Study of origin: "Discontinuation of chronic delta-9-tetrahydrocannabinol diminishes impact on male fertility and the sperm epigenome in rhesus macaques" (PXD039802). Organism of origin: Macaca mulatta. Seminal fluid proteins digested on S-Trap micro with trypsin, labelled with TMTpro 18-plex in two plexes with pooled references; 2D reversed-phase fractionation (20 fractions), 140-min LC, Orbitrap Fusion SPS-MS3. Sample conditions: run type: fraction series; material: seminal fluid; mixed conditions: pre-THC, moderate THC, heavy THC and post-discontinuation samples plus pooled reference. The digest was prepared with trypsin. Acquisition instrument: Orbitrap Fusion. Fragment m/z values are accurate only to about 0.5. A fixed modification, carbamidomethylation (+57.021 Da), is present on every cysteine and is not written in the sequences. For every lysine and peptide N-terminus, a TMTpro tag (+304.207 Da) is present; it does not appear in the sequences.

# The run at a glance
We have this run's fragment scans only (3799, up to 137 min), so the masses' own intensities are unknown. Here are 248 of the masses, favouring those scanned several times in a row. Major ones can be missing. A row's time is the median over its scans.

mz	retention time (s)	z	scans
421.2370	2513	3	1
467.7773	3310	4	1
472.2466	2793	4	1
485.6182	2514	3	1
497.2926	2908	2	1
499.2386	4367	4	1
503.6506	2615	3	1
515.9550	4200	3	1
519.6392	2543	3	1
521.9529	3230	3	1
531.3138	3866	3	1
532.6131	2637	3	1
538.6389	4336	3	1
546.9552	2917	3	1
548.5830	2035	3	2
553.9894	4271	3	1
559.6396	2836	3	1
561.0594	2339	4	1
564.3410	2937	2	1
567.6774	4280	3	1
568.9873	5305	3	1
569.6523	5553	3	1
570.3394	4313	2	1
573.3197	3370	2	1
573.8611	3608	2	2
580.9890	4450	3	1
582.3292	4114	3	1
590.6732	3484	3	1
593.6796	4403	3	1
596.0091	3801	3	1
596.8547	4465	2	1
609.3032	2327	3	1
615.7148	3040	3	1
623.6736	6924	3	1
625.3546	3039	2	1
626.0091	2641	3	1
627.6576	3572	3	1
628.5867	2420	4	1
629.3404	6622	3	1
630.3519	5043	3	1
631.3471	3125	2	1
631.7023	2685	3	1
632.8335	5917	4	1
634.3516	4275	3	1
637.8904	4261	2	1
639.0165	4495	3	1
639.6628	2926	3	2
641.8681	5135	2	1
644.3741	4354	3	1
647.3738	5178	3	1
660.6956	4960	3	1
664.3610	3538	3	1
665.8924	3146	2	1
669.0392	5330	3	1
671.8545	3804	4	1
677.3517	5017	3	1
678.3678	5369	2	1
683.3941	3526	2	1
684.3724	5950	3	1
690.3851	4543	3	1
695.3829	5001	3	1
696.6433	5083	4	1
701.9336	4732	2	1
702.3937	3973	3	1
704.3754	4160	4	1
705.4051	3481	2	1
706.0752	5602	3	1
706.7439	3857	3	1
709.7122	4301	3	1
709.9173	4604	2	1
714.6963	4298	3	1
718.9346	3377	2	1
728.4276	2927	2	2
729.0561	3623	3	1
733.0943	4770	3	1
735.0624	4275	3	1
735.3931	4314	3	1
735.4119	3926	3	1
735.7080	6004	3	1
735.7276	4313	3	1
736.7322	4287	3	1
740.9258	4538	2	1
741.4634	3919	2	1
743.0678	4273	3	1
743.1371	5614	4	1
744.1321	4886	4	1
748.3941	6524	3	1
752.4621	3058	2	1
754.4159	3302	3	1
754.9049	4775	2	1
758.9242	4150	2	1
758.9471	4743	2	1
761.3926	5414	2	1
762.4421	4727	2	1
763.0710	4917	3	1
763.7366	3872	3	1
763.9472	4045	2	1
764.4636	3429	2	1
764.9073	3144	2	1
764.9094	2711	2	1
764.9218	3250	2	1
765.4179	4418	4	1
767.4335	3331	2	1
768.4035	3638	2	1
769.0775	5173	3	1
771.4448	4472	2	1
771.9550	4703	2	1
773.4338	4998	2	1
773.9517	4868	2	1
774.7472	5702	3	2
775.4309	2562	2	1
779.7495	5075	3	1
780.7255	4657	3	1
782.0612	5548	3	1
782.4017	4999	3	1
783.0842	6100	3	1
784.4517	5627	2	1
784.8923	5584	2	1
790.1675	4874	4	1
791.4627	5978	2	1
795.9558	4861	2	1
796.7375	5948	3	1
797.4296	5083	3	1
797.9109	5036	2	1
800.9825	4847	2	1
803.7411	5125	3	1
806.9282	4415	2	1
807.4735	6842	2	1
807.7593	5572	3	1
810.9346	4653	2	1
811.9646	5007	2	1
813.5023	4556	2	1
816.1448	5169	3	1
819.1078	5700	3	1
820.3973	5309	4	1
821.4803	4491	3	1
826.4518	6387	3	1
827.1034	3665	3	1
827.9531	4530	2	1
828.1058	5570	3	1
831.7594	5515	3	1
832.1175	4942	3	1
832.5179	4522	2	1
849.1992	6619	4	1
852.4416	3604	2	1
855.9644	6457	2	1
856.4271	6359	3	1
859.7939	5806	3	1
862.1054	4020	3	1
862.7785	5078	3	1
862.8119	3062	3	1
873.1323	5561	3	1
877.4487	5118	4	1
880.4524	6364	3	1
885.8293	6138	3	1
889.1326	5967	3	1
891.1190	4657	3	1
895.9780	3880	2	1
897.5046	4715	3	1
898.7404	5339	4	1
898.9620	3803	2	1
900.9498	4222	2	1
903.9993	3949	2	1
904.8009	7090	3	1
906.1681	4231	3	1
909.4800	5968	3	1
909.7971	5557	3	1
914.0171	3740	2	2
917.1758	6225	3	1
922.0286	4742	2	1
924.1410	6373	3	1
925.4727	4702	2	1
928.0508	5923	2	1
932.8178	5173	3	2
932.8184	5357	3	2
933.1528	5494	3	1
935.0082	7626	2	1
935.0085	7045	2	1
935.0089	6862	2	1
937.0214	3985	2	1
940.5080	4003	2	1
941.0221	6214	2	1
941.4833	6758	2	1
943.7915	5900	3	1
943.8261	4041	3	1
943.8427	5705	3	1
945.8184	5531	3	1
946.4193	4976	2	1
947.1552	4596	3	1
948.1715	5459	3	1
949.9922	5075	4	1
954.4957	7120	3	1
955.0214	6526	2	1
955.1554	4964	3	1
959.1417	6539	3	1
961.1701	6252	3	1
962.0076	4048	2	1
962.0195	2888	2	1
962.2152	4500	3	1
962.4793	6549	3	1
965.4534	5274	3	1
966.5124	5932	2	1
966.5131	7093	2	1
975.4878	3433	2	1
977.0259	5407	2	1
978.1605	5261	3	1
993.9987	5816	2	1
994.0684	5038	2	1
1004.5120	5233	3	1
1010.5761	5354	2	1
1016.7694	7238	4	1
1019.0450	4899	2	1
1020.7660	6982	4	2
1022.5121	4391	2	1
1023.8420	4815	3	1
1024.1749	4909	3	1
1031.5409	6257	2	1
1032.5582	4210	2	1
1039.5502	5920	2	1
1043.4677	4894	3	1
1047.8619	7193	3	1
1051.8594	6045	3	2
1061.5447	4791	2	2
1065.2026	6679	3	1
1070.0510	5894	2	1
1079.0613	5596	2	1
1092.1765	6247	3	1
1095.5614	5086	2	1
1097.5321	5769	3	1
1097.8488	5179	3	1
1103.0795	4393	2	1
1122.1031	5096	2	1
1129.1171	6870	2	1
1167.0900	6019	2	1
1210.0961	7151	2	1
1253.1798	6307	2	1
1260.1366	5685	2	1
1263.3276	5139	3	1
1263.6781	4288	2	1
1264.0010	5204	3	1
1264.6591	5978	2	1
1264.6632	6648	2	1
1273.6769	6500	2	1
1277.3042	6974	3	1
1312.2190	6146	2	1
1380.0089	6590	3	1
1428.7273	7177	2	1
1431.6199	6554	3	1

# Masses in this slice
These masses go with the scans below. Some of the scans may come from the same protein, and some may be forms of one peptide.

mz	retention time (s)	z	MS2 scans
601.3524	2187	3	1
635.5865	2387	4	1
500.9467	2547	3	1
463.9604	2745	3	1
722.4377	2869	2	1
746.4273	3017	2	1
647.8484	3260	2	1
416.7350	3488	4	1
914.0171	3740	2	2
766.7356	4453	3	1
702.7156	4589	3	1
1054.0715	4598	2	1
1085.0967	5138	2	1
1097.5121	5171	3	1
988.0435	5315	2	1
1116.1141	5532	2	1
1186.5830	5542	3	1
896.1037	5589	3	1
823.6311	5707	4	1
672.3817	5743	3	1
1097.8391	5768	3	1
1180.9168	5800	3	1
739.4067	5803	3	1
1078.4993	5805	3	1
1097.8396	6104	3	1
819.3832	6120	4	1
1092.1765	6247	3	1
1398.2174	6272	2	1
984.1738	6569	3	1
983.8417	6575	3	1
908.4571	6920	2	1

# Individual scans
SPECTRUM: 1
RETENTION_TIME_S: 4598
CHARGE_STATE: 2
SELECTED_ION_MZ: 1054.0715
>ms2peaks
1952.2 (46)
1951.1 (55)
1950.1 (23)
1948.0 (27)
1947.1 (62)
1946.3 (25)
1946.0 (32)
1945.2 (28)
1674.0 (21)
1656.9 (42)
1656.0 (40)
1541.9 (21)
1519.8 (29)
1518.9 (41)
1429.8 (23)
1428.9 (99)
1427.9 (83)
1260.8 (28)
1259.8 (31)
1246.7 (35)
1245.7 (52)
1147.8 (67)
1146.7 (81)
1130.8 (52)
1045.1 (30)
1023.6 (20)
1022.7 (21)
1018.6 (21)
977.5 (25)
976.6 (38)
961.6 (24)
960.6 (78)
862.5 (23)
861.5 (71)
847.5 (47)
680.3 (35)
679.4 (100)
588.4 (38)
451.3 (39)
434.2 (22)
Ions assigned: {"451.3": "y1", "588.4": "y2", "861.5": "y4", "976.6": "y5", "1146.7": "y7", "1259.8": "y8", "1427.9": "y10", "1541.9": "y11", "434.2": "b1", "679.4": "b3", "847.5": "b5", "960.6": "b6", "1130.8": "b8", "1245.7": "b9", "1518.9": "b11", "1656.0": "b12", "680.3": "b3 isotope", "862.5": "y4 isotope", "961.6": "b6 isotope", "977.5": "y5 isotope", "1147.8": "y7 isotope", "1246.7": "b9 isotope", "1260.8": "y8 isotope", "1519.8": "b11 isotope", "1656.9": "b12 isotope"}
Possible identities:
1) EMNPALGIDCLHK via the M+1 peak (99%)
Source protein: T-complex protein 1 subunit epsilon (CCT5, A0A1D5Q8I4)

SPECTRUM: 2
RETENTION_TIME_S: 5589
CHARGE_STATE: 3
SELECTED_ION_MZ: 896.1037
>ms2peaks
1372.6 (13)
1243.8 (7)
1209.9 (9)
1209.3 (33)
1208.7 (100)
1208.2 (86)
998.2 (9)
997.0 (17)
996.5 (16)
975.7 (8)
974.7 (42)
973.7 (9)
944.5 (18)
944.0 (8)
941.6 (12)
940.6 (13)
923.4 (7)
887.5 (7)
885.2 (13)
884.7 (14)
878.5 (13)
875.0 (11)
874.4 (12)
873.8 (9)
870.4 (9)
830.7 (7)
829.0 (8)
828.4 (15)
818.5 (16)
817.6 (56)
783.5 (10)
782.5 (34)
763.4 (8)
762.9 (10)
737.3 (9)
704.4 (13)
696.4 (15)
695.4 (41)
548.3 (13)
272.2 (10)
Ions assigned: {"272.2": "y2", "695.4": "y6", "782.5": "y7", "940.6": "y9", "1243.8": "b8", "1372.6": "b9", "737.3": "b10^2", "817.6": "b11^2", "873.8": "b12^2", "996.5": "b15^2", "1208.2": "b19^2", "944.0": "b14-18^2", "696.4": "y6 isotope", "783.5": "y7 isotope"}
Possible identities:
1) VFCNMETGETCISASPLNVPR (90%)
Source protein: Collagen alpha-1(III) chain preproprotein (COL3A1, H9YUF2)

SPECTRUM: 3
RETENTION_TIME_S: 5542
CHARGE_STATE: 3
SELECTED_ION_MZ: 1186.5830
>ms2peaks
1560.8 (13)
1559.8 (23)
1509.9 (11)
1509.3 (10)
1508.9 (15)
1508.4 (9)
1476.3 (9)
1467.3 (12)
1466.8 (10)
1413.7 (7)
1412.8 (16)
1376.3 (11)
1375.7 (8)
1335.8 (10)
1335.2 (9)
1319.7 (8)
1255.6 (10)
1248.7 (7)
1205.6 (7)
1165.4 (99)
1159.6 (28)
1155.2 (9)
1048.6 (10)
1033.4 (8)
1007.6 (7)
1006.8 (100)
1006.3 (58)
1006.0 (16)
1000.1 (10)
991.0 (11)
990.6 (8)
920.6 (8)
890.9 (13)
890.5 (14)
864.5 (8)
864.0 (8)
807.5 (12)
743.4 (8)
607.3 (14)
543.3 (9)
Ions assigned: {"607.3": "y5", "807.5": "y7", "920.6": "y8", "1048.6": "y9", "1248.7": "y11", "1000.1": "y18^2", "864.0": "y23^3", "1412.8": "b10", "1559.8": "b11", "1255.6": "b20^2", "1319.7": "b21^2", "1376.3": "b22^2", "1476.3": "b24^2", "1467.3": "b24-18^2", "1413.7": "b10 isotope", "1560.8": "b11 isotope"}
Possible identities:
1) LTGYETQEGEFPMVNN[Deamidated]GHTVQISLPSTM[Oxidation]R (60%)
2) LTGYETQEGEFPMVNNGHTVQISLPSTM[Oxidation]R via the M+1 peak (20%)
3) LTGYETQEGEFPMVN[Deamidated]NGHTVQISLPSTM[Oxidation]R (5%)
A deamidated peptide is hard to tell from a heavier isotope of the unmodified one.
Source protein: Carbonic anhydrase (CA6, F7GGG0)

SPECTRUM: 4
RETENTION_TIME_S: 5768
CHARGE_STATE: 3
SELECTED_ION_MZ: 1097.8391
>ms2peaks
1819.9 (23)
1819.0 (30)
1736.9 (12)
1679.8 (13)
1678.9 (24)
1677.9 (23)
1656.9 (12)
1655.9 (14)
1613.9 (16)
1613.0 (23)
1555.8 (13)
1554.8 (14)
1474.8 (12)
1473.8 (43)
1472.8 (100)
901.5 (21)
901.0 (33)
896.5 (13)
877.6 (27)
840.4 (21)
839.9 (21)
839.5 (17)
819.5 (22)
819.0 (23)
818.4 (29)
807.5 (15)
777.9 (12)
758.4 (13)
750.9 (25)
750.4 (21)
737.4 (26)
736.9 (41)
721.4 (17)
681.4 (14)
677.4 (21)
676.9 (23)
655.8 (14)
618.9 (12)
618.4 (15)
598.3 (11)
Ions assigned: {"598.3": "y2", "758.4": "y3", "1472.8": "y9", "736.9": "y9^2", "818.4": "y10^2", "1736.9": "y11", "681.4": "b3", "877.6": "b5", "1554.8": "b11", "777.9": "b11^2", "1655.9": "b12", "1819.0": "b13", "901.0": "b13-18^2", "750.4": "a4", "1473.8": "y9 isotope", "1555.8": "b11 isotope", "1656.9": "b12 isotope", "1819.9": "b13 isotope"}
Possible identities:
1) DFNPVCGTDMITYPNECTLCM[Oxidation]K via the M+1 peak (70%)
2) DFNPVCGTDMITYPN[Deamidated]ECTLCM[Oxidation]K (15%)
3) something unlisted (15%)
A deamidated peptide is hard to tell from a heavier isotope of the unmodified one.
Source protein: Serine peptidase inhibitor, Kazal type 2 (SPINK2, A0A5F8AE39)

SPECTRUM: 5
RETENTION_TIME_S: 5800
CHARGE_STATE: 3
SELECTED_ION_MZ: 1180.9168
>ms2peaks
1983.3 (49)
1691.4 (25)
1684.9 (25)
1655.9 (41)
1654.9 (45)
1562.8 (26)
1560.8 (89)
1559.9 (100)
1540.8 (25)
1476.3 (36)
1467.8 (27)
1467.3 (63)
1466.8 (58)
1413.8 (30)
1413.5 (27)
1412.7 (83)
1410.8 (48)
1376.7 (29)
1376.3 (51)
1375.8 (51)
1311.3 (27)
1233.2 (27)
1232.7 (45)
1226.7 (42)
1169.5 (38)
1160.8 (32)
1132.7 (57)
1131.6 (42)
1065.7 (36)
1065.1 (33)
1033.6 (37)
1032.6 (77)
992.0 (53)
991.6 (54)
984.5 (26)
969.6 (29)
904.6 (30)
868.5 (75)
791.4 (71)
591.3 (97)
Ions assigned: {"591.3": "y5", "791.4": "y7", "904.6": "y8", "1032.6": "y9", "1131.6": "y10", "1232.7": "y11", "1540.8": "y14", "1654.9": "y15", "991.6": "y18^2", "1065.1": "y19^2", "868.5": "b5", "969.6": "b6", "1226.7": "b8", "1412.7": "b10", "1559.9": "b11", "1375.8": "b22^2", "1466.8": "b24-18^2", "1033.6": "y9 isotope", "1560.8": "b11 isotope", "1655.9": "y15 isotope"}
Possible identities:
1) LTGYETQEGEFPMVNNGHTVQISLPSTMR (90%)
Source protein: Carbonic anhydrase (CA6, F7GGG0)

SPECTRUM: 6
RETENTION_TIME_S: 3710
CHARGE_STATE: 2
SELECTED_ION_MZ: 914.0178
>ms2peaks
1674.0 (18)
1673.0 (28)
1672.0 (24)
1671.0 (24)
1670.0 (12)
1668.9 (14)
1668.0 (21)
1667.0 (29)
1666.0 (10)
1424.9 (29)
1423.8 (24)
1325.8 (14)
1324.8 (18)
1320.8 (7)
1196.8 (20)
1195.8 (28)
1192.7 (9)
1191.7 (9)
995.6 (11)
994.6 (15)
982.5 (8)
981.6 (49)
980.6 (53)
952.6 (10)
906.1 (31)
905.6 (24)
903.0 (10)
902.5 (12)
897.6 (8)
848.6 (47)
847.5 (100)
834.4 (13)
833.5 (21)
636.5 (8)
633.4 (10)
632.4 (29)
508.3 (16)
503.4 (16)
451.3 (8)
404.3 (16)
Ions assigned: {"451.3": "y1", "508.3": "y2", "636.5": "y3", "847.5": "y5", "994.6": "y6", "1195.8": "y8", "1324.8": "y9", "1423.8": "y10", "404.3": "b1", "503.4": "b2", "632.4": "b3", "833.5": "b5", "980.6": "b6", "1191.7": "b8", "952.6": "a6", "633.4": "b3 isotope", "834.4": "b5 isotope", "848.6": "y5 isotope", "995.6": "y6 isotope", "1196.8": "y8 isotope", "1325.8": "y9 isotope"}
Possible identities:
1) VVESNFPNQGK (99%)
Source protein: Carbonic anhydrase (CA6, F7GGG0)

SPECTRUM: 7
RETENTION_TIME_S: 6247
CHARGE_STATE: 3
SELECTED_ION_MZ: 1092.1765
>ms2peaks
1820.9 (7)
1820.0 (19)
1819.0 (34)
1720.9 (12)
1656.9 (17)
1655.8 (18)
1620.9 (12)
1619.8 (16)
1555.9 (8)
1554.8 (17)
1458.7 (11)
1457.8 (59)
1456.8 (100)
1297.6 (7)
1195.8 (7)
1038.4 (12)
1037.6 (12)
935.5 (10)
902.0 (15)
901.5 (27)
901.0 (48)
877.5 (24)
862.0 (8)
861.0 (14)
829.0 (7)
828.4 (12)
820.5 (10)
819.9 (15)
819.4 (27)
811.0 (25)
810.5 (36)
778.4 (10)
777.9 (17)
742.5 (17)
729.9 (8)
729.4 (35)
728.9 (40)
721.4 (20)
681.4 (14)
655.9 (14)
Ions assigned: {"742.5": "y3", "1456.8": "y9", "728.9": "y9^2", "1619.8": "y10", "810.5": "y10^2", "1720.9": "y11", "861.0": "y11^2", "1297.6": "y19^2", "681.4": "b3", "778.4": "b4", "877.5": "b5", "1037.6": "b6", "1195.8": "b8", "655.9": "b9^2", "721.4": "b10^2", "1554.8": "b11", "777.9": "b11^2", "1655.8": "b12", "828.4": "b12^2", "1819.0": "b13", "819.4": "b12-18^2", "901.0": "b13-18^2", "1457.8": "y9 isotope", "1555.9": "b11 isotope", "1620.9": "y10 isotope", "1656.9": "b12 isotope", "1820.0": "b13 isotope"}
Possible identities:
1) DFNPVCGTDMITYPNECTLCMK (90%)
Source protein: Serine peptidase inhibitor, Kazal type 2 (SPINK2, A0A5F8AE39)

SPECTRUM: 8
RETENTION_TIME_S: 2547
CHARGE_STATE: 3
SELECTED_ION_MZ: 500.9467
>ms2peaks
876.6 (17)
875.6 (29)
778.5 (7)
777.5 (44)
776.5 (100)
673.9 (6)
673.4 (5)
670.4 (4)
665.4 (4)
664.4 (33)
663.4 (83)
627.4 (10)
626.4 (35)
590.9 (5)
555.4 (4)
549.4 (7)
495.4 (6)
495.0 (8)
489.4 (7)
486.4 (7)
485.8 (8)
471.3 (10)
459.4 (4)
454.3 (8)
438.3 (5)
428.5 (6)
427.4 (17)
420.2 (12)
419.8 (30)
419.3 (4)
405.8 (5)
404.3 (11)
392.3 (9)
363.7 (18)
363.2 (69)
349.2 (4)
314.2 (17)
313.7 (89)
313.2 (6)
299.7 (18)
Ions assigned: {"404.3": "y3", "663.4": "y5", "776.5": "y6", "875.6": "y7", "438.3": "y7^2", "555.4": "y9^2", "392.3": "b1", "489.4": "b2", "626.4": "b3", "313.7": "b3^2", "363.2": "b4^2", "419.8": "b5^2", "549.4": "b7^2", "486.4": "y4-17", "471.3": "b2-18", "627.4": "b3 isotope", "664.4": "y5 isotope", "777.5": "y6 isotope", "876.6": "y7 isotope"}
Possible identities:
1) SPHVLCVTQR (99%)
Source protein: Zona pellucida binding protein (ZPBP, A0A5F7Z7R6)

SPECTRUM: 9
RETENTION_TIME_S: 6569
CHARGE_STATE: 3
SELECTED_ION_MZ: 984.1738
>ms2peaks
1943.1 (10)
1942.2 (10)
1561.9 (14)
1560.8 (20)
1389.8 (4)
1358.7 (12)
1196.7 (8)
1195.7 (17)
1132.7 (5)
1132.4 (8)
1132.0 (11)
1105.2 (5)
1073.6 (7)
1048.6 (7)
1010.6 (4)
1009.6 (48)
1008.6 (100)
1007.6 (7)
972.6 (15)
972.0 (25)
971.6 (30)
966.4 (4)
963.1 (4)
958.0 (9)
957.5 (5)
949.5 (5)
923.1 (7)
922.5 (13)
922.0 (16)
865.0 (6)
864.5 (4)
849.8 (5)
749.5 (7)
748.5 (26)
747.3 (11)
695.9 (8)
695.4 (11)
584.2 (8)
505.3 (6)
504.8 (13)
Ions assigned: {"748.5": "y4", "1008.6": "y6", "504.8": "y6^2", "1389.8": "y10", "695.4": "y10^2", "1048.6": "b7", "1195.7": "b8", "1358.7": "b9", "1560.8": "b11", "922.0": "b14^2", "1942.2": "b15", "971.6": "b15^2", "949.5": "a6", "749.5": "y4 isotope", "1009.6": "y6 isotope", "1196.7": "b8 isotope", "1561.9": "b11 isotope", "1943.1": "b15 isotope"}
Possible identities:
1) GPFELEAFYSDPQGVPYPEAK via the M+1 peak (85%)
2) something unlisted (15%)
Source protein: Heat shock protein 105 kDa (HSPH1, F6S529)

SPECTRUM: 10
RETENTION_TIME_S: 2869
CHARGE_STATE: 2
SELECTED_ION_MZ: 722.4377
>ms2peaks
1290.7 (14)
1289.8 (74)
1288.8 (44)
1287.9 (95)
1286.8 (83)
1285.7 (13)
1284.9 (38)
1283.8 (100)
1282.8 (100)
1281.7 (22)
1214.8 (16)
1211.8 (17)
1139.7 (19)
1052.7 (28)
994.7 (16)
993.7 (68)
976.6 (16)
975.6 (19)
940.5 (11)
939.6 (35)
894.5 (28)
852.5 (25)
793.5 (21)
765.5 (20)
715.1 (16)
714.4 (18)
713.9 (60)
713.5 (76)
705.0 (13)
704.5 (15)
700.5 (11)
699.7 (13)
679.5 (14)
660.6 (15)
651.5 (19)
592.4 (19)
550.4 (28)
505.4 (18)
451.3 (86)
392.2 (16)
Ions assigned: {"451.3": "y1", "550.4": "y2", "651.5": "y3", "765.5": "y4", "852.5": "y5", "939.6": "y6", "1052.7": "y7", "392.2": "b1", "505.4": "b2", "592.4": "b3", "679.5": "b4", "793.5": "b5", "894.5": "b6", "993.7": "b7", "975.6": "b7-18", "713.5": "p-18^2", "940.5": "y6 isotope", "994.7": "b7 isotope"}
Possible identities:
1) SLSSNTVK (99%)
Source protein: Carbonic anhydrase (CA6, F7GGG0)

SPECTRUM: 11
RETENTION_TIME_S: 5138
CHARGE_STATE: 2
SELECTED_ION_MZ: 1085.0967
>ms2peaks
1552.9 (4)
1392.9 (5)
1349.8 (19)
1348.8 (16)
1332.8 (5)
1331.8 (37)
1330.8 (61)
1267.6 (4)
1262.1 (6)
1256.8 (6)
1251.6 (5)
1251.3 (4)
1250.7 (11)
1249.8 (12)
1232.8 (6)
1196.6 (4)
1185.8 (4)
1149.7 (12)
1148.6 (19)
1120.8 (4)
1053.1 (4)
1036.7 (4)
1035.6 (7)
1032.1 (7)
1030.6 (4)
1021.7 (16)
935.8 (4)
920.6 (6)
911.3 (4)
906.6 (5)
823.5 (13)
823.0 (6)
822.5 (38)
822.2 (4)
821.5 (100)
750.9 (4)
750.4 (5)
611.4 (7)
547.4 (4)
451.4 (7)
Ions assigned: {"451.4": "y1", "611.4": "y2", "821.5": "y4", "920.6": "y5", "1021.7": "y6", "547.4": "b2", "906.6": "b5", "1035.6": "b6", "1148.6": "b7", "1249.8": "b8", "1348.8": "b9", "1232.8": "b8-17", "1330.8": "b9-18", "750.4": "a4", "1036.7": "b6 isotope", "1149.7": "b7 isotope", "1250.7": "b8 isotope", "1331.8": "b9-18 isotope"}
Possible identities:
1) ELACQEITVPLCK (99%)
Source protein: Frizzled class receptor 8 (FZD8, F7G2Z5)

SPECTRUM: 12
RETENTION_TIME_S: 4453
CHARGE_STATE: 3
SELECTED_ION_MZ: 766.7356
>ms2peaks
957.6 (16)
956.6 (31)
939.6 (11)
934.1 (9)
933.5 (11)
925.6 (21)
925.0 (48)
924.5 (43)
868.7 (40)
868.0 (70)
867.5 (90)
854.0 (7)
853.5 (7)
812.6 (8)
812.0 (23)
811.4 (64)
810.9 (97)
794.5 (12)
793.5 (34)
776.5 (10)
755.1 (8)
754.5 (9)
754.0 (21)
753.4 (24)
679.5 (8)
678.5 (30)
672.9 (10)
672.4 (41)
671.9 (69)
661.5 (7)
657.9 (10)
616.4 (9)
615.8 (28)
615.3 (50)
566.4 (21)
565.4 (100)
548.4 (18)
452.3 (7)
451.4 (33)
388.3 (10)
Ions assigned: {"451.4": "y1", "565.4": "y2", "678.5": "y3", "793.5": "y4", "956.6": "y5", "615.3": "b8^2", "671.9": "b9^2", "810.9": "b11^2", "867.5": "b12^2", "924.5": "b13^2", "548.4": "y2-17", "661.5": "y3-17", "776.5": "y4-17", "939.6": "y5-17", "933.5": "b6-18", "753.4": "b10^2 or y10^2", "452.3": "y1 isotope", "566.4": "y2 isotope", "679.5": "y3 isotope", "794.5": "y4 isotope", "957.6": "y5 isotope"}
Possible identities:
1) HSYTASYDIYDLNK (99%)
Source protein: Dipeptidyl peptidase 4 (DPP4, F6VRB0)

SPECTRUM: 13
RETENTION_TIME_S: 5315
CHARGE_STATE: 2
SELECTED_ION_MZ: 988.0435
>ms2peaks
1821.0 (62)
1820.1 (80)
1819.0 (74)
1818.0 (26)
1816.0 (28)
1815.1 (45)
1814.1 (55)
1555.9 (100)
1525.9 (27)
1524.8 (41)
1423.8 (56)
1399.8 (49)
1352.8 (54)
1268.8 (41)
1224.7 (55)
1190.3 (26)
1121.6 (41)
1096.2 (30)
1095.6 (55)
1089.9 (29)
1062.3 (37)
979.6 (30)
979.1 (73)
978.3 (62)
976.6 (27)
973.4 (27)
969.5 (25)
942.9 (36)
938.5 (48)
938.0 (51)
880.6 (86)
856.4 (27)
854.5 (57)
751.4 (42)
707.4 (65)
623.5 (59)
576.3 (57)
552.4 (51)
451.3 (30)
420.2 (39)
Ions assigned: {"451.3": "y1", "552.4": "y2", "623.5": "y3", "751.4": "y4", "880.6": "y5", "1121.6": "y7", "1268.8": "y8", "1399.8": "y9", "1555.9": "y11", "420.2": "b1", "576.3": "b3", "707.4": "b4", "854.5": "b5", "1095.6": "b7", "1224.7": "b8", "1352.8": "b9", "1423.8": "b10", "1524.8": "b11", "976.6": "y6-17", "979.1": "p-18^2", "1525.9": "b11 isotope"}
Possible identities:
1) DGVMFQIEQATK (99%)
Source protein: Mammalian ependymin-related protein 1 (EPDR1, A0A5F7ZI25)

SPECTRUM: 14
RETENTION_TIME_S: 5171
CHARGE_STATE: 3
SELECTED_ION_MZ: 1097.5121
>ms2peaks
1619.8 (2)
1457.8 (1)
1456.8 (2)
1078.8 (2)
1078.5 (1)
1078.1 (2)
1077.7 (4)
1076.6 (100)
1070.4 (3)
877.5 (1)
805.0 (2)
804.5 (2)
Against scan 7, this peptide measures about 16.01 Da heavier. The peaks in common include scan 7's b5, y9 and y10.
Ions assigned: {"1456.8": "y9", "1619.8": "y10", "877.5": "b5", "1076.6": "b7-18"}
Possible identities:
1) DFNPVCGTDM[Oxidation]ITYPNECTLCMK (60%)
2) something unlisted (40%)
Source protein: Serine peptidase inhibitor, Kazal type 2 (SPINK2, A0A5F8AE39), if the peptide is right

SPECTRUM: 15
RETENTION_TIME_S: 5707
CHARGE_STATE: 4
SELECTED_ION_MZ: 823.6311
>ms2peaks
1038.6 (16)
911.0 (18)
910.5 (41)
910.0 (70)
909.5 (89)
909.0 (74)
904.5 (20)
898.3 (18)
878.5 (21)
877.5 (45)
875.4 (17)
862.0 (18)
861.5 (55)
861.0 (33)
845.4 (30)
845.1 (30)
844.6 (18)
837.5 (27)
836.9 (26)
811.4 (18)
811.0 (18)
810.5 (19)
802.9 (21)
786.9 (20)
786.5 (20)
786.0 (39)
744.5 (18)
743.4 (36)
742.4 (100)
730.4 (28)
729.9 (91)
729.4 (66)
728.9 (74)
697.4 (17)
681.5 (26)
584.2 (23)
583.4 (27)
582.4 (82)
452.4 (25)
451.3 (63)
Ions assigned: {"451.3": "y1", "582.4": "y2", "742.4": "y3", "728.9": "y9^2", "810.5": "y10^2", "861.0": "y11^2", "1038.6": "b6", "786.5": "b11^2", "836.9": "b12^2", "909.5": "b13-18^2", "452.4": "y1 isotope", "583.4": "y2 isotope", "743.4": "y3 isotope"}
Possible identities:
1) DFN[Deamidated]PVCGTDM[Oxidation]ITYPNECTLCMK (40%)
2) DFNPVCGTDM[Oxidation]ITYPNECTLCMK via the M+1 peak (20%)
3) DFNPVCGTDM[Oxidation]ITYPN[Deamidated]ECTLCMK (5%)
4) something unlisted (35%)
Source protein: Serine peptidase inhibitor, Kazal type 2 (SPINK2, A0A5F8AE39), if the peptide is right

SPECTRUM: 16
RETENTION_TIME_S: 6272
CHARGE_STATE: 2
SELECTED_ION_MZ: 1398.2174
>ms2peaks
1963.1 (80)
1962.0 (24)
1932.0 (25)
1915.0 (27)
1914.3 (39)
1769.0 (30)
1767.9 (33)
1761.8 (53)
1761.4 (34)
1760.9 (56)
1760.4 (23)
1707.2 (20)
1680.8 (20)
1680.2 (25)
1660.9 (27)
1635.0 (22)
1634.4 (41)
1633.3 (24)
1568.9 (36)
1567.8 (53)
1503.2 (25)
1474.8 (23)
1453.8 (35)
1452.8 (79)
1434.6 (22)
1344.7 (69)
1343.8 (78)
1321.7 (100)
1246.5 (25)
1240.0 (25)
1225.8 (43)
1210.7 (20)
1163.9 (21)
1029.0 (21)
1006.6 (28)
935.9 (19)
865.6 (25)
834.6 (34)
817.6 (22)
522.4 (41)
Ions assigned: {"522.4": "y2", "834.6": "y5", "1006.6": "y7", "1321.7": "y10", "1452.8": "y11", "1567.8": "y12", "1680.8": "y13", "1767.9": "y14", "865.6": "b6", "1343.8": "b10", "1474.8": "b11", "1660.9": "b13", "1962.0": "b16", "817.6": "y5-17", "1210.7": "b9-18", "1344.7": "b10 isotope", "1453.8": "y11 isotope", "1568.9": "y12 isotope", "1769.0": "y14 isotope"}
Possible identities:
1) ATFAGLYSLDMGEEGDQAIAK (99%)
Source protein: Glutathione synthetase (GSS, F7EMC7)

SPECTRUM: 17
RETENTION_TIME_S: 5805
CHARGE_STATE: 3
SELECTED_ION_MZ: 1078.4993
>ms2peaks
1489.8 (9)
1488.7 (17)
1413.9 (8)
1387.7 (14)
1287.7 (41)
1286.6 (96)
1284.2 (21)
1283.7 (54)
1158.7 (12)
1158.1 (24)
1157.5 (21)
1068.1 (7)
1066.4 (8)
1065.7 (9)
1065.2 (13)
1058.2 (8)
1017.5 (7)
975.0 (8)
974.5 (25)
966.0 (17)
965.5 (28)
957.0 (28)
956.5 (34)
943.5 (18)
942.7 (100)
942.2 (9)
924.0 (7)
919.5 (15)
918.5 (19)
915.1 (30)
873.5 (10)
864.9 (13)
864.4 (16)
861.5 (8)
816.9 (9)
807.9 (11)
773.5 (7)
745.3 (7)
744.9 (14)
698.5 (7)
Ions assigned: {"1286.6": "y10", "1387.7": "y11", "773.5": "b10^2", "816.9": "b11^2", "924.0": "b13^2", "974.5": "b14^2", "942.7": "b5-18", "915.1": "b13-18^2", "965.5": "b14-18^2", "744.9": "y12^2 or b9^2", "864.4": "b12-18^2 or y15-18^2", "873.5": "y15^2 or b12^2", "1488.7": "y12 or b9", "943.5": "b5-18 isotope"}
Possible identities:
1) NLQHYYSYDGSLTTPPCTENVHWF (85%)
2) something unlisted (15%)
Source protein: Carbonic anhydrase (CA6, F7GGG0)

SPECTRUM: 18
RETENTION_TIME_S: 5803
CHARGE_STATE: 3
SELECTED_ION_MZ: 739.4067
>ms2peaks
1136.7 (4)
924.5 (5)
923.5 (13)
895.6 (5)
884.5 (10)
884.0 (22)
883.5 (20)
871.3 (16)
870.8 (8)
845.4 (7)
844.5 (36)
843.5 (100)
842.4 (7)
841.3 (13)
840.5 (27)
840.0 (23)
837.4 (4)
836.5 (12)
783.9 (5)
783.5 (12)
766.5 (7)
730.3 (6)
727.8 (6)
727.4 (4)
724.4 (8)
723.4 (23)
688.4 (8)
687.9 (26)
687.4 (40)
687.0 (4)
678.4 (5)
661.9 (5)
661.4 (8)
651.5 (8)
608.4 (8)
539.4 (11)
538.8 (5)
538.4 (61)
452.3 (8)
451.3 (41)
Ions assigned: {"451.3": "y1", "538.4": "y2", "651.5": "y3", "766.5": "y4", "895.6": "y5", "687.4": "y10^2", "730.3": "b3", "843.5": "b4", "1136.7": "b7", "661.4": "b9^2", "783.5": "b11^2", "840.0": "b12^2", "678.4": "y10-18^2", "844.5": "b4 isotope"}
Possible identities:
1) FDYIPPVNAEDLSK (99%)
Source protein: Thrombospondin-2 (THBS2, A0A5F8A6G6)

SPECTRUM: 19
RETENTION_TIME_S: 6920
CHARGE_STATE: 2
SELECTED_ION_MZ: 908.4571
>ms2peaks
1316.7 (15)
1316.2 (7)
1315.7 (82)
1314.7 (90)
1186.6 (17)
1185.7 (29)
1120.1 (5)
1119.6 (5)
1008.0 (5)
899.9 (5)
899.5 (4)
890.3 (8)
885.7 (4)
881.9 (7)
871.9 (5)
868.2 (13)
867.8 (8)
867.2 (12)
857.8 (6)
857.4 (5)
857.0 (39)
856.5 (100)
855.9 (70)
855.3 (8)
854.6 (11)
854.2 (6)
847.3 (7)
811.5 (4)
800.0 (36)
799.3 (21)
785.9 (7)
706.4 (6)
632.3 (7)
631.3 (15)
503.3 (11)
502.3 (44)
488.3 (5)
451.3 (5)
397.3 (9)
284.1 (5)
Ions assigned: {"502.3": "y4", "631.3": "y5", "811.5": "b4", "1185.7": "b7", "1314.7": "b8", "899.5": "p-18^2", "503.3": "y4 isotope", "632.3": "y5 isotope", "1186.6": "b7 isotope", "1315.7": "b8 isotope"}
Possible identities:
1) TLYETCIEPWLS (75%)
2) something unlisted (25%)
Source protein: Lysosomal thioesterase PPT2 (PPT2, A0A1D5R5F5), if the peptide is right

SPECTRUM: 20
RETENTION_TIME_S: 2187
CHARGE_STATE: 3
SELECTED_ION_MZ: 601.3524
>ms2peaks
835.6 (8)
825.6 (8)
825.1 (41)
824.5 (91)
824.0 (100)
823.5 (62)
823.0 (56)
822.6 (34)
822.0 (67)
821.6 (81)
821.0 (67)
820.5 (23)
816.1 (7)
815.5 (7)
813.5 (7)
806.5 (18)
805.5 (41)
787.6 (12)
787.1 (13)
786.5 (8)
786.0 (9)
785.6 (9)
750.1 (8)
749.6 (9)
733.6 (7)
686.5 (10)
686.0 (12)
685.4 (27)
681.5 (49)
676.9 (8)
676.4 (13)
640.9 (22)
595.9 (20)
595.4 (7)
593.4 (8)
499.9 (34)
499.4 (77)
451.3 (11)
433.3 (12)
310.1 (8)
Ions assigned: {"451.3": "y1", "499.4": "y3^2", "685.4": "y6^2", "433.3": "b1", "593.4": "b2", "805.5": "b4", "676.4": "b6^2 or y6-18^2", "595.4": "p-18^3", "806.5": "b4 isotope"}
Possible identities:
1) QCPDNKK (50%)
2) something unlisted (50%)
Source protein: Eppin (EPPIN, Q9BDL1), if the peptide is right

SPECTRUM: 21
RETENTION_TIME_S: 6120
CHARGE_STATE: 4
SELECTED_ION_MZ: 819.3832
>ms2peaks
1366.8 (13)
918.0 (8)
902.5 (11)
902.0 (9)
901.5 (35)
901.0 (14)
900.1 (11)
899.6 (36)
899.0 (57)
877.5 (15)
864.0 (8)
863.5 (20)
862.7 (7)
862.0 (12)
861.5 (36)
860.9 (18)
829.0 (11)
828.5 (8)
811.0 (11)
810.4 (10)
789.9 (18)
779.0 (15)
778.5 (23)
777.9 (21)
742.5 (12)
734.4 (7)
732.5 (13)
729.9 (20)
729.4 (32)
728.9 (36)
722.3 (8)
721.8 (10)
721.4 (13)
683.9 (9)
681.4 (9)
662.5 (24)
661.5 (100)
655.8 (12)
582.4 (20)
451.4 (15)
The same neutral mass as scan 7, at another charge, but 2 min earlier. The peaks in common include scan 7's b5, b10^2, b11^2, b12^2, y3, y9^2, y10^2 and y11^2.
Ions assigned: {"451.4": "y1", "582.4": "y2", "742.5": "y3", "728.9": "y9^2", "810.4": "y10^2", "860.9": "y11^2", "681.4": "b3", "778.5": "b4", "877.5": "b5", "721.4": "b10^2", "777.9": "b11^2", "828.5": "b12^2", "901.0": "b13-18^2"}
Possible identities:
1) DFNPVCGTDMITYPNECTLCMK (90%)
Source protein: Serine peptidase inhibitor, Kazal type 2 (SPINK2, A0A5F8AE39)

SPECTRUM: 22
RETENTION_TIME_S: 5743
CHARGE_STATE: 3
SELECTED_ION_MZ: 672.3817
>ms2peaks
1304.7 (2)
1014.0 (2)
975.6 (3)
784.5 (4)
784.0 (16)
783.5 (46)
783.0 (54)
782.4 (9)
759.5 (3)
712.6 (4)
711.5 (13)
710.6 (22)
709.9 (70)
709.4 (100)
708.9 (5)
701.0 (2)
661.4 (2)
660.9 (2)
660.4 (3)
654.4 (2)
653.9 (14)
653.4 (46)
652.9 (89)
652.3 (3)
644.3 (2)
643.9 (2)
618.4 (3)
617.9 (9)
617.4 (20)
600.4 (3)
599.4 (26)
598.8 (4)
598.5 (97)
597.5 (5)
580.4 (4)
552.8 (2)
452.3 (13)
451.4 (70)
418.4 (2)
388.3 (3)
Ions assigned: {"451.4": "y1", "598.5": "y2", "782.4": "y4", "418.4": "b1", "759.5": "b4", "975.6": "b6", "552.8": "b7^2", "1304.7": "b9", "652.9": "b9^2", "709.4": "b10^2", "783.0": "b11^2", "580.4": "y2-18", "617.4": "b8^2 or a3", "452.3": "y1 isotope"}
Possible identities:
1) INLNSEEEALFK (99%)
Source protein: L-lactate dehydrogenase (LDHC, F6R1L3)

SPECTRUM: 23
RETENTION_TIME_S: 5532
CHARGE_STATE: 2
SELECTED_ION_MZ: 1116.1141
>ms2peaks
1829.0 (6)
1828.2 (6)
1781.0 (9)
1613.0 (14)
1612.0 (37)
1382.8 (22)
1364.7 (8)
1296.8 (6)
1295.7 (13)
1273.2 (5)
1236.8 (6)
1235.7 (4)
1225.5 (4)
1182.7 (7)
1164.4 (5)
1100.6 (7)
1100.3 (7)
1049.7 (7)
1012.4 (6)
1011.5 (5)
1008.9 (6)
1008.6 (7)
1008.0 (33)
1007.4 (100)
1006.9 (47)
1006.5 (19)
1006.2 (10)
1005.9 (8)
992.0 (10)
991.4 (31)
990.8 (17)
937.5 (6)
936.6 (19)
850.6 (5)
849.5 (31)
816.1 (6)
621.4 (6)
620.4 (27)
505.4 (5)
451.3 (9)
Ions assigned: no ion series assigned
Possible identities: no confident match

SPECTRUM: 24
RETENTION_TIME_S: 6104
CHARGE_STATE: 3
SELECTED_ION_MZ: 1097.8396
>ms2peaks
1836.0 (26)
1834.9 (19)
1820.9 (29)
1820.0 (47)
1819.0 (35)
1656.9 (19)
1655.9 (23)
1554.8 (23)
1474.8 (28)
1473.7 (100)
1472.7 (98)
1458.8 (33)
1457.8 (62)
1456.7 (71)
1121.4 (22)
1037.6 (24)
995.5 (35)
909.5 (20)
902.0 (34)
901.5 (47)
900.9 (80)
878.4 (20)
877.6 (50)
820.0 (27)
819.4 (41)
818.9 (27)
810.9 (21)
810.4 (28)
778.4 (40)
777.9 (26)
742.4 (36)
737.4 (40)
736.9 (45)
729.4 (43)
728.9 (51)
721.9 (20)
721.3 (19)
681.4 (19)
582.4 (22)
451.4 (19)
Ions assigned: {"451.4": "y1", "1473.7": "y9", "737.4": "y9^2", "818.9": "y10^2", "681.4": "b3", "877.6": "b5", "1037.6": "b6", "721.3": "b10^2", "1554.8": "b11", "777.9": "b11^2", "1655.9": "b12", "1819.0": "b13", "1456.7": "y9-17", "900.9": "b13-18^2", "878.4": "b5 isotope", "1457.8": "y9-17 isotope", "1474.8": "y9 isotope", "1656.9": "b12 isotope", "1820.0": "b13 isotope"}
Possible identities:
1) DFNPVCGTDMITYPN[Deamidated]ECTLCM[Oxidation]K (45%)
2) DFN[Deamidated]PVCGTDM[Oxidation]ITYPNECTLCMK (10%)
3) DFNPVCGTDMITYPNECTLCM[Oxidation]K via the M+1 peak (5%)
4) something unlisted (40%)
Source protein: Serine peptidase inhibitor, Kazal type 2 (SPINK2, A0A5F8AE39), if the peptide is right

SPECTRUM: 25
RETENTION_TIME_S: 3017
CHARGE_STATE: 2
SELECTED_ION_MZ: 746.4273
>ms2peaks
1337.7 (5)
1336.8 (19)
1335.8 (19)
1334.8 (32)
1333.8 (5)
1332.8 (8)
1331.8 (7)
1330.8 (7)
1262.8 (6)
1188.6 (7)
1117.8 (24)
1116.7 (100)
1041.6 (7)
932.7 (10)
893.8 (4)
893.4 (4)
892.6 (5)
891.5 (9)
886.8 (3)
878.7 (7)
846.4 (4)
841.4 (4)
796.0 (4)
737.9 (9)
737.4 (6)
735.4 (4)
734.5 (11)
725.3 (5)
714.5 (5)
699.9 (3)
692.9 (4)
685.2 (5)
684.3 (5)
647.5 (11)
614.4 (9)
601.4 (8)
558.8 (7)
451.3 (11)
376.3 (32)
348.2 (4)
Ions assigned: {"451.3": "y1", "614.4": "y2", "891.5": "y5", "1116.7": "y7", "558.8": "y7^2", "376.3": "b1", "601.4": "b3", "878.7": "b6", "1041.6": "b7", "348.2": "a1", "892.6": "y5 isotope", "1117.8": "y7 isotope"}
Possible identities:
1) APQGGYYK (95%)
Source protein: Sushi repeat containing protein X-linked (SRPX, F6ZFQ5)

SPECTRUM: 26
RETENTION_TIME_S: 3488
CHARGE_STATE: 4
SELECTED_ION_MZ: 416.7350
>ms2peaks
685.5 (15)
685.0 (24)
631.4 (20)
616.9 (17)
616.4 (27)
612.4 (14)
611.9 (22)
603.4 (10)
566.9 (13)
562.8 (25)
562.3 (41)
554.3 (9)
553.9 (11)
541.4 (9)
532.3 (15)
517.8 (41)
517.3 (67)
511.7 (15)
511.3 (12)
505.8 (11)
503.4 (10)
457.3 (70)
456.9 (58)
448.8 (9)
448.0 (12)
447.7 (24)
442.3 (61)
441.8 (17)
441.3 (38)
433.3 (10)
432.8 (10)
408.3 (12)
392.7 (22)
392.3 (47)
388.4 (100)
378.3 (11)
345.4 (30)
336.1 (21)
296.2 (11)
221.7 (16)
Ions assigned: {"296.2": "y2", "433.3": "y3", "532.3": "y4", "631.4": "y5", "441.3": "y7^2", "505.8": "y8^2", "562.3": "y9^2", "611.9": "y10^2", "442.3": "b1", "221.7": "b1^2", "541.4": "b2", "392.3": "b4^2", "517.3": "b6^2", "345.4": "b6^3", "566.9": "b7^2", "616.4": "b8^2", "685.0": "b9^2", "457.3": "b9^3"}
Possible identities:
1) HVIEIHVVHYN (99%)
Source protein: Carbonic anhydrase (CA6, F7GGG0)

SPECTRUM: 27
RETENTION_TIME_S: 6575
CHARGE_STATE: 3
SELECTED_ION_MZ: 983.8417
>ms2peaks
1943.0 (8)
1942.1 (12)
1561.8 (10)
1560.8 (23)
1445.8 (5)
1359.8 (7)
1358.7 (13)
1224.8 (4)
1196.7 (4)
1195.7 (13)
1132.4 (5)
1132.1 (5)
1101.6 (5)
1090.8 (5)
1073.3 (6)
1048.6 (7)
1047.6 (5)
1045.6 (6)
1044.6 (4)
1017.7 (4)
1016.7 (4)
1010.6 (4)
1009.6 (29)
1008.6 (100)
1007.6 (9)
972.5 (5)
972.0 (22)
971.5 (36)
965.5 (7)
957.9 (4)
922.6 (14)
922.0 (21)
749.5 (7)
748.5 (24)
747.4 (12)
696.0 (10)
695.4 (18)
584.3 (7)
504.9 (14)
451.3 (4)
Ions assigned: {"451.3": "y1", "748.5": "y4", "1008.6": "y6", "504.9": "y6^2", "695.4": "y10^2", "1048.6": "b7", "1195.7": "b8", "1358.7": "b9", "1445.8": "b10", "1560.8": "b11", "922.0": "b14^2", "1942.1": "b15", "971.5": "b15^2", "1101.6": "b17^2", "1090.8": "y7-17", "749.5": "y4 isotope", "1009.6": "y6 isotope", "1196.7": "b8 isotope", "1359.8": "b9 isotope", "1561.8": "b11 isotope", "1943.0": "b15 isotope"}
Possible identities:
1) GPFELEAFYSDPQGVPYPEAK (90%)
Source protein: Heat shock protein 105 kDa (HSPH1, F6S529)

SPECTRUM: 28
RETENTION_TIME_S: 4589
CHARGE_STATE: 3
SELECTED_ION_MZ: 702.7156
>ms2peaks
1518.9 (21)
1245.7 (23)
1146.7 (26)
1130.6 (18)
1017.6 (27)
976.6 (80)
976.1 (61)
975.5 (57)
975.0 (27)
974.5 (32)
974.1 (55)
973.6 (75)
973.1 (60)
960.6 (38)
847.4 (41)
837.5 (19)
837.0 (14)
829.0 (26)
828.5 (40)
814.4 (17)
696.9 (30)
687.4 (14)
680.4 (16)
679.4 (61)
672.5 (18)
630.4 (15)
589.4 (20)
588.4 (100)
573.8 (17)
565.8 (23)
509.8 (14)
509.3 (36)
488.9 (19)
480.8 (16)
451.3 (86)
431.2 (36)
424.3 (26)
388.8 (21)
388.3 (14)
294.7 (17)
Ions assigned: {"451.3": "y1", "588.4": "y2", "294.7": "y2^2", "431.2": "y4^2", "976.6": "y5", "488.9": "y5^2", "1146.7": "y7", "573.8": "y7^2", "630.4": "y8^2", "837.0": "y12^2", "679.4": "b3", "388.8": "b4^2", "847.4": "b5", "424.3": "b5^2", "960.6": "b6", "480.8": "b6^2", "1017.6": "b7", "509.3": "b7^2", "1130.6": "b8", "565.8": "b8^2", "1245.7": "b9", "1518.9": "b11", "828.5": "b12^2", "696.9": "p-18^3", "589.4": "y2 isotope", "680.4": "b3 isotope"}
Possible identities:
1) EMNPALGIDCLHK (99%)
Source protein: T-complex protein 1 subunit epsilon (CCT5, A0A1D5Q8I4)

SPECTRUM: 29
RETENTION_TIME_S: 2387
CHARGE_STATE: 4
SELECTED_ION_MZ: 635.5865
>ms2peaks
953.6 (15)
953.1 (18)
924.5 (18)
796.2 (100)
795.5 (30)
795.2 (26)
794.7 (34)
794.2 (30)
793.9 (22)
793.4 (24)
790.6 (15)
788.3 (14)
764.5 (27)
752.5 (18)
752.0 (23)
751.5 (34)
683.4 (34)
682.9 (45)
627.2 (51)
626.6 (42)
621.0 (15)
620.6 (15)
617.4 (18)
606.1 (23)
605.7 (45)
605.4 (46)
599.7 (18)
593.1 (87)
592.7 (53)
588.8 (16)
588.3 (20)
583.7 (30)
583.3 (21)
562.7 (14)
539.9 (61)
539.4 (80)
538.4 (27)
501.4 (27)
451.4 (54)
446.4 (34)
Ions assigned: {"451.4": "y1", "538.4": "y2", "764.5": "y4", "924.5": "y5", "588.3": "y7^2", "446.4": "b3^2", "682.9": "b7^2", "751.5": "b8^2", "539.4": "b9^3", "953.1": "b11^2", "617.4": "y3-18"}
Possible identities:
1) GPKPCTDHNCEPSK (99%)
Source protein: Zona pellucida binding protein (ZPBP, A0A5F7Z7R6)

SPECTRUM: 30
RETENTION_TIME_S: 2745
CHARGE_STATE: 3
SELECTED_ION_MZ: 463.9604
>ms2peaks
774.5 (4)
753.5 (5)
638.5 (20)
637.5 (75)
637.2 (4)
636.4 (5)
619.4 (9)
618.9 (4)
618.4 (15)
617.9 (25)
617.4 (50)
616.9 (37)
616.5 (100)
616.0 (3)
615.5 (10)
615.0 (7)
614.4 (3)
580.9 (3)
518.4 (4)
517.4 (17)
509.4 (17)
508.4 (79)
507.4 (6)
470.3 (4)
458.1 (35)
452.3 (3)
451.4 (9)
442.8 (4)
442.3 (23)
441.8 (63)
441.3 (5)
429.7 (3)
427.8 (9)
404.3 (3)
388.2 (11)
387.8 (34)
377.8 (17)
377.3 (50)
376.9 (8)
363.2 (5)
Ions assigned: {"451.4": "y1", "508.4": "y2", "637.5": "y3", "774.5": "y4", "387.8": "y4^2", "404.3": "b1", "517.4": "b2", "616.5": "b3", "753.5": "b4", "377.3": "b4^2", "441.8": "b5^2", "470.3": "b6^2", "458.1": "p-18^3", "452.3": "y1 isotope", "509.4": "y2 isotope", "518.4": "b2 isotope", "638.5": "y3 isotope"}
Possible identities:
1) VLVHEGK (99%)
Source protein: Thrombospondin-2 (THBS2, A0A5F8A6G6)

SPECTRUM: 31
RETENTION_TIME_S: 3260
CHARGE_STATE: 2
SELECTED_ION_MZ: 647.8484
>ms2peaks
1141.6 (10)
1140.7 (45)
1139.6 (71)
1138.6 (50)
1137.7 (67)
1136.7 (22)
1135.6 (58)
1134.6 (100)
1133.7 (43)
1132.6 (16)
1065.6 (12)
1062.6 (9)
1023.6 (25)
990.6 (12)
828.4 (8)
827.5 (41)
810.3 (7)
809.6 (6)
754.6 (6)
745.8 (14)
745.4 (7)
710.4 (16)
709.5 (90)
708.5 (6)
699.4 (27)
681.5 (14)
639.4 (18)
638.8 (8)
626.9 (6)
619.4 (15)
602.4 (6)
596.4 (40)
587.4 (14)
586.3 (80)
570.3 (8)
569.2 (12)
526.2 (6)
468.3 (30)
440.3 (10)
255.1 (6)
Ions assigned: {"586.3": "y5", "699.4": "y6", "827.5": "y7", "468.3": "b1", "596.4": "b2", "709.5": "b3", "1023.6": "b6", "255.1": "y2-17", "569.2": "y5-17", "809.6": "y7-18", "810.3": "y7-17", "440.3": "a1", "681.5": "a3", "638.8": "p-18^2", "587.4": "y5 isotope", "710.4": "b3 isotope", "828.4": "y7 isotope"}
Possible identities:
1) YQLPGCPR (99%)
Source protein: Serine peptidase inhibitor, Kazal type 2 (SPINK2, A0A5F8AE39)

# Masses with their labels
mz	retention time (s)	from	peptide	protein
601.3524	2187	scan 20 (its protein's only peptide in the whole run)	QCPDNKK (only a guess)	EPPIN, if the peptide is right (rests on one peptide)
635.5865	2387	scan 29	GPKPCTDHNCEPSK	ZPBP
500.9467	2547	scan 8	SPHVLCVTQR	ZPBP
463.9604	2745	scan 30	VLVHEGK	THBS2
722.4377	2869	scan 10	SLSSNTVK	CA6
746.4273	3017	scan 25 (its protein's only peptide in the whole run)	APQGGYYK	SRPX (rests on one peptide)
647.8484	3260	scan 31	YQLPGCPR	SPINK2
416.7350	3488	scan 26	HVIEIHVVHYN	CA6
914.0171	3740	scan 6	VVESNFPNQGK	CA6
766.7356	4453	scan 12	HSYTASYDIYDLNK	DPP4
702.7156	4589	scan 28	EMNPALGIDCLHK	CCT5
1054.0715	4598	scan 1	EMNPALGIDCLHK via the M+1 peak	CCT5
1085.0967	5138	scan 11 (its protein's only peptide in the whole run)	ELACQEITVPLCK	FZD8 (rests on one peptide)
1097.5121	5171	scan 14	DFNPVCGTDM[Oxidation]ITYPNECTLCMK (uncertain)	SPINK2, if the peptide is right
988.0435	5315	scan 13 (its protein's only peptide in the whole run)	DGVMFQIEQATK	EPDR1 (rests on one peptide)
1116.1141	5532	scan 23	unlabelled	-
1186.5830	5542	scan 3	LTGYETQEGEFPMVNN[Deamidated]GHTVQISLPSTM[Oxidation]R (uncertain)	CA6
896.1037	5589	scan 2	VFCNMETGETCISASPLNVPR	COL3A1
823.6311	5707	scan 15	DFN[Deamidated]PVCGTDM[Oxidation]ITYPNECTLCMK (only a guess)	SPINK2, if the peptide is right
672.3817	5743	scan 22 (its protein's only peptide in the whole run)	INLNSEEEALFK	LDHC (rests on one peptide)
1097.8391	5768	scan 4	DFNPVCGTDMITYPNECTLCM[Oxidation]K via the M+1 peak (uncertain)	SPINK2
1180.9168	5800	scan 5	LTGYETQEGEFPMVNNGHTVQISLPSTMR	CA6
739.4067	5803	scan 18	FDYIPPVNAEDLSK	THBS2
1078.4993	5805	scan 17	NLQHYYSYDGSLTTPPCTENVHWF	CA6
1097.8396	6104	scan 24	DFNPVCGTDMITYPN[Deamidated]ECTLCM[Oxidation]K (only a guess)	SPINK2, if the peptide is right
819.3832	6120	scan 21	DFNPVCGTDMITYPNECTLCMK	SPINK2
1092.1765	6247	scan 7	DFNPVCGTDMITYPNECTLCMK	SPINK2
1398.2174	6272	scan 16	ATFAGLYSLDMGEEGDQAIAK	GSS
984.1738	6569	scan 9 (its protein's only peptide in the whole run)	GPFELEAFYSDPQGVPYPEAK via the M+1 peak	HSPH1 (rests on one peptide)
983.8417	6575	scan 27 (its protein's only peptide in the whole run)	GPFELEAFYSDPQGVPYPEAK	HSPH1 (rests on one peptide)
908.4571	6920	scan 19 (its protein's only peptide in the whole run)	TLYETCIEPWLS (uncertain)	PPT2, if the peptide is right (rests on one peptide)

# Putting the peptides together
- Scans 3, 5, 6, 10, 17 and 26: 5 peptides of Carbonic anhydrase (CA6, F7GGG0). These scans cover residues 72-100, 137-147, 212-235, 277-287 and 316-323 of its 336 residues.
- Scans 4, 7, 21 and 31: 2 peptides of Serine peptidase inhibitor, Kazal type 2 (SPINK2, A0A5F8AE39). These scans cover residues 147-176 of its 192 residues. Scans 14, 15 and 24 may belong here too.
- Scans 8 and 29: 2 peptides of Zona pellucida binding protein (ZPBP, A0A5F7Z7R6). These scans cover residues 80-89 and 244-257 of its 370 residues.
- Scans 18 and 30: 2 peptides of Thrombospondin-2 (THBS2, A0A5F8A6G6). These scans cover residues 60-73 and 1125-1131 of its 1172 residues.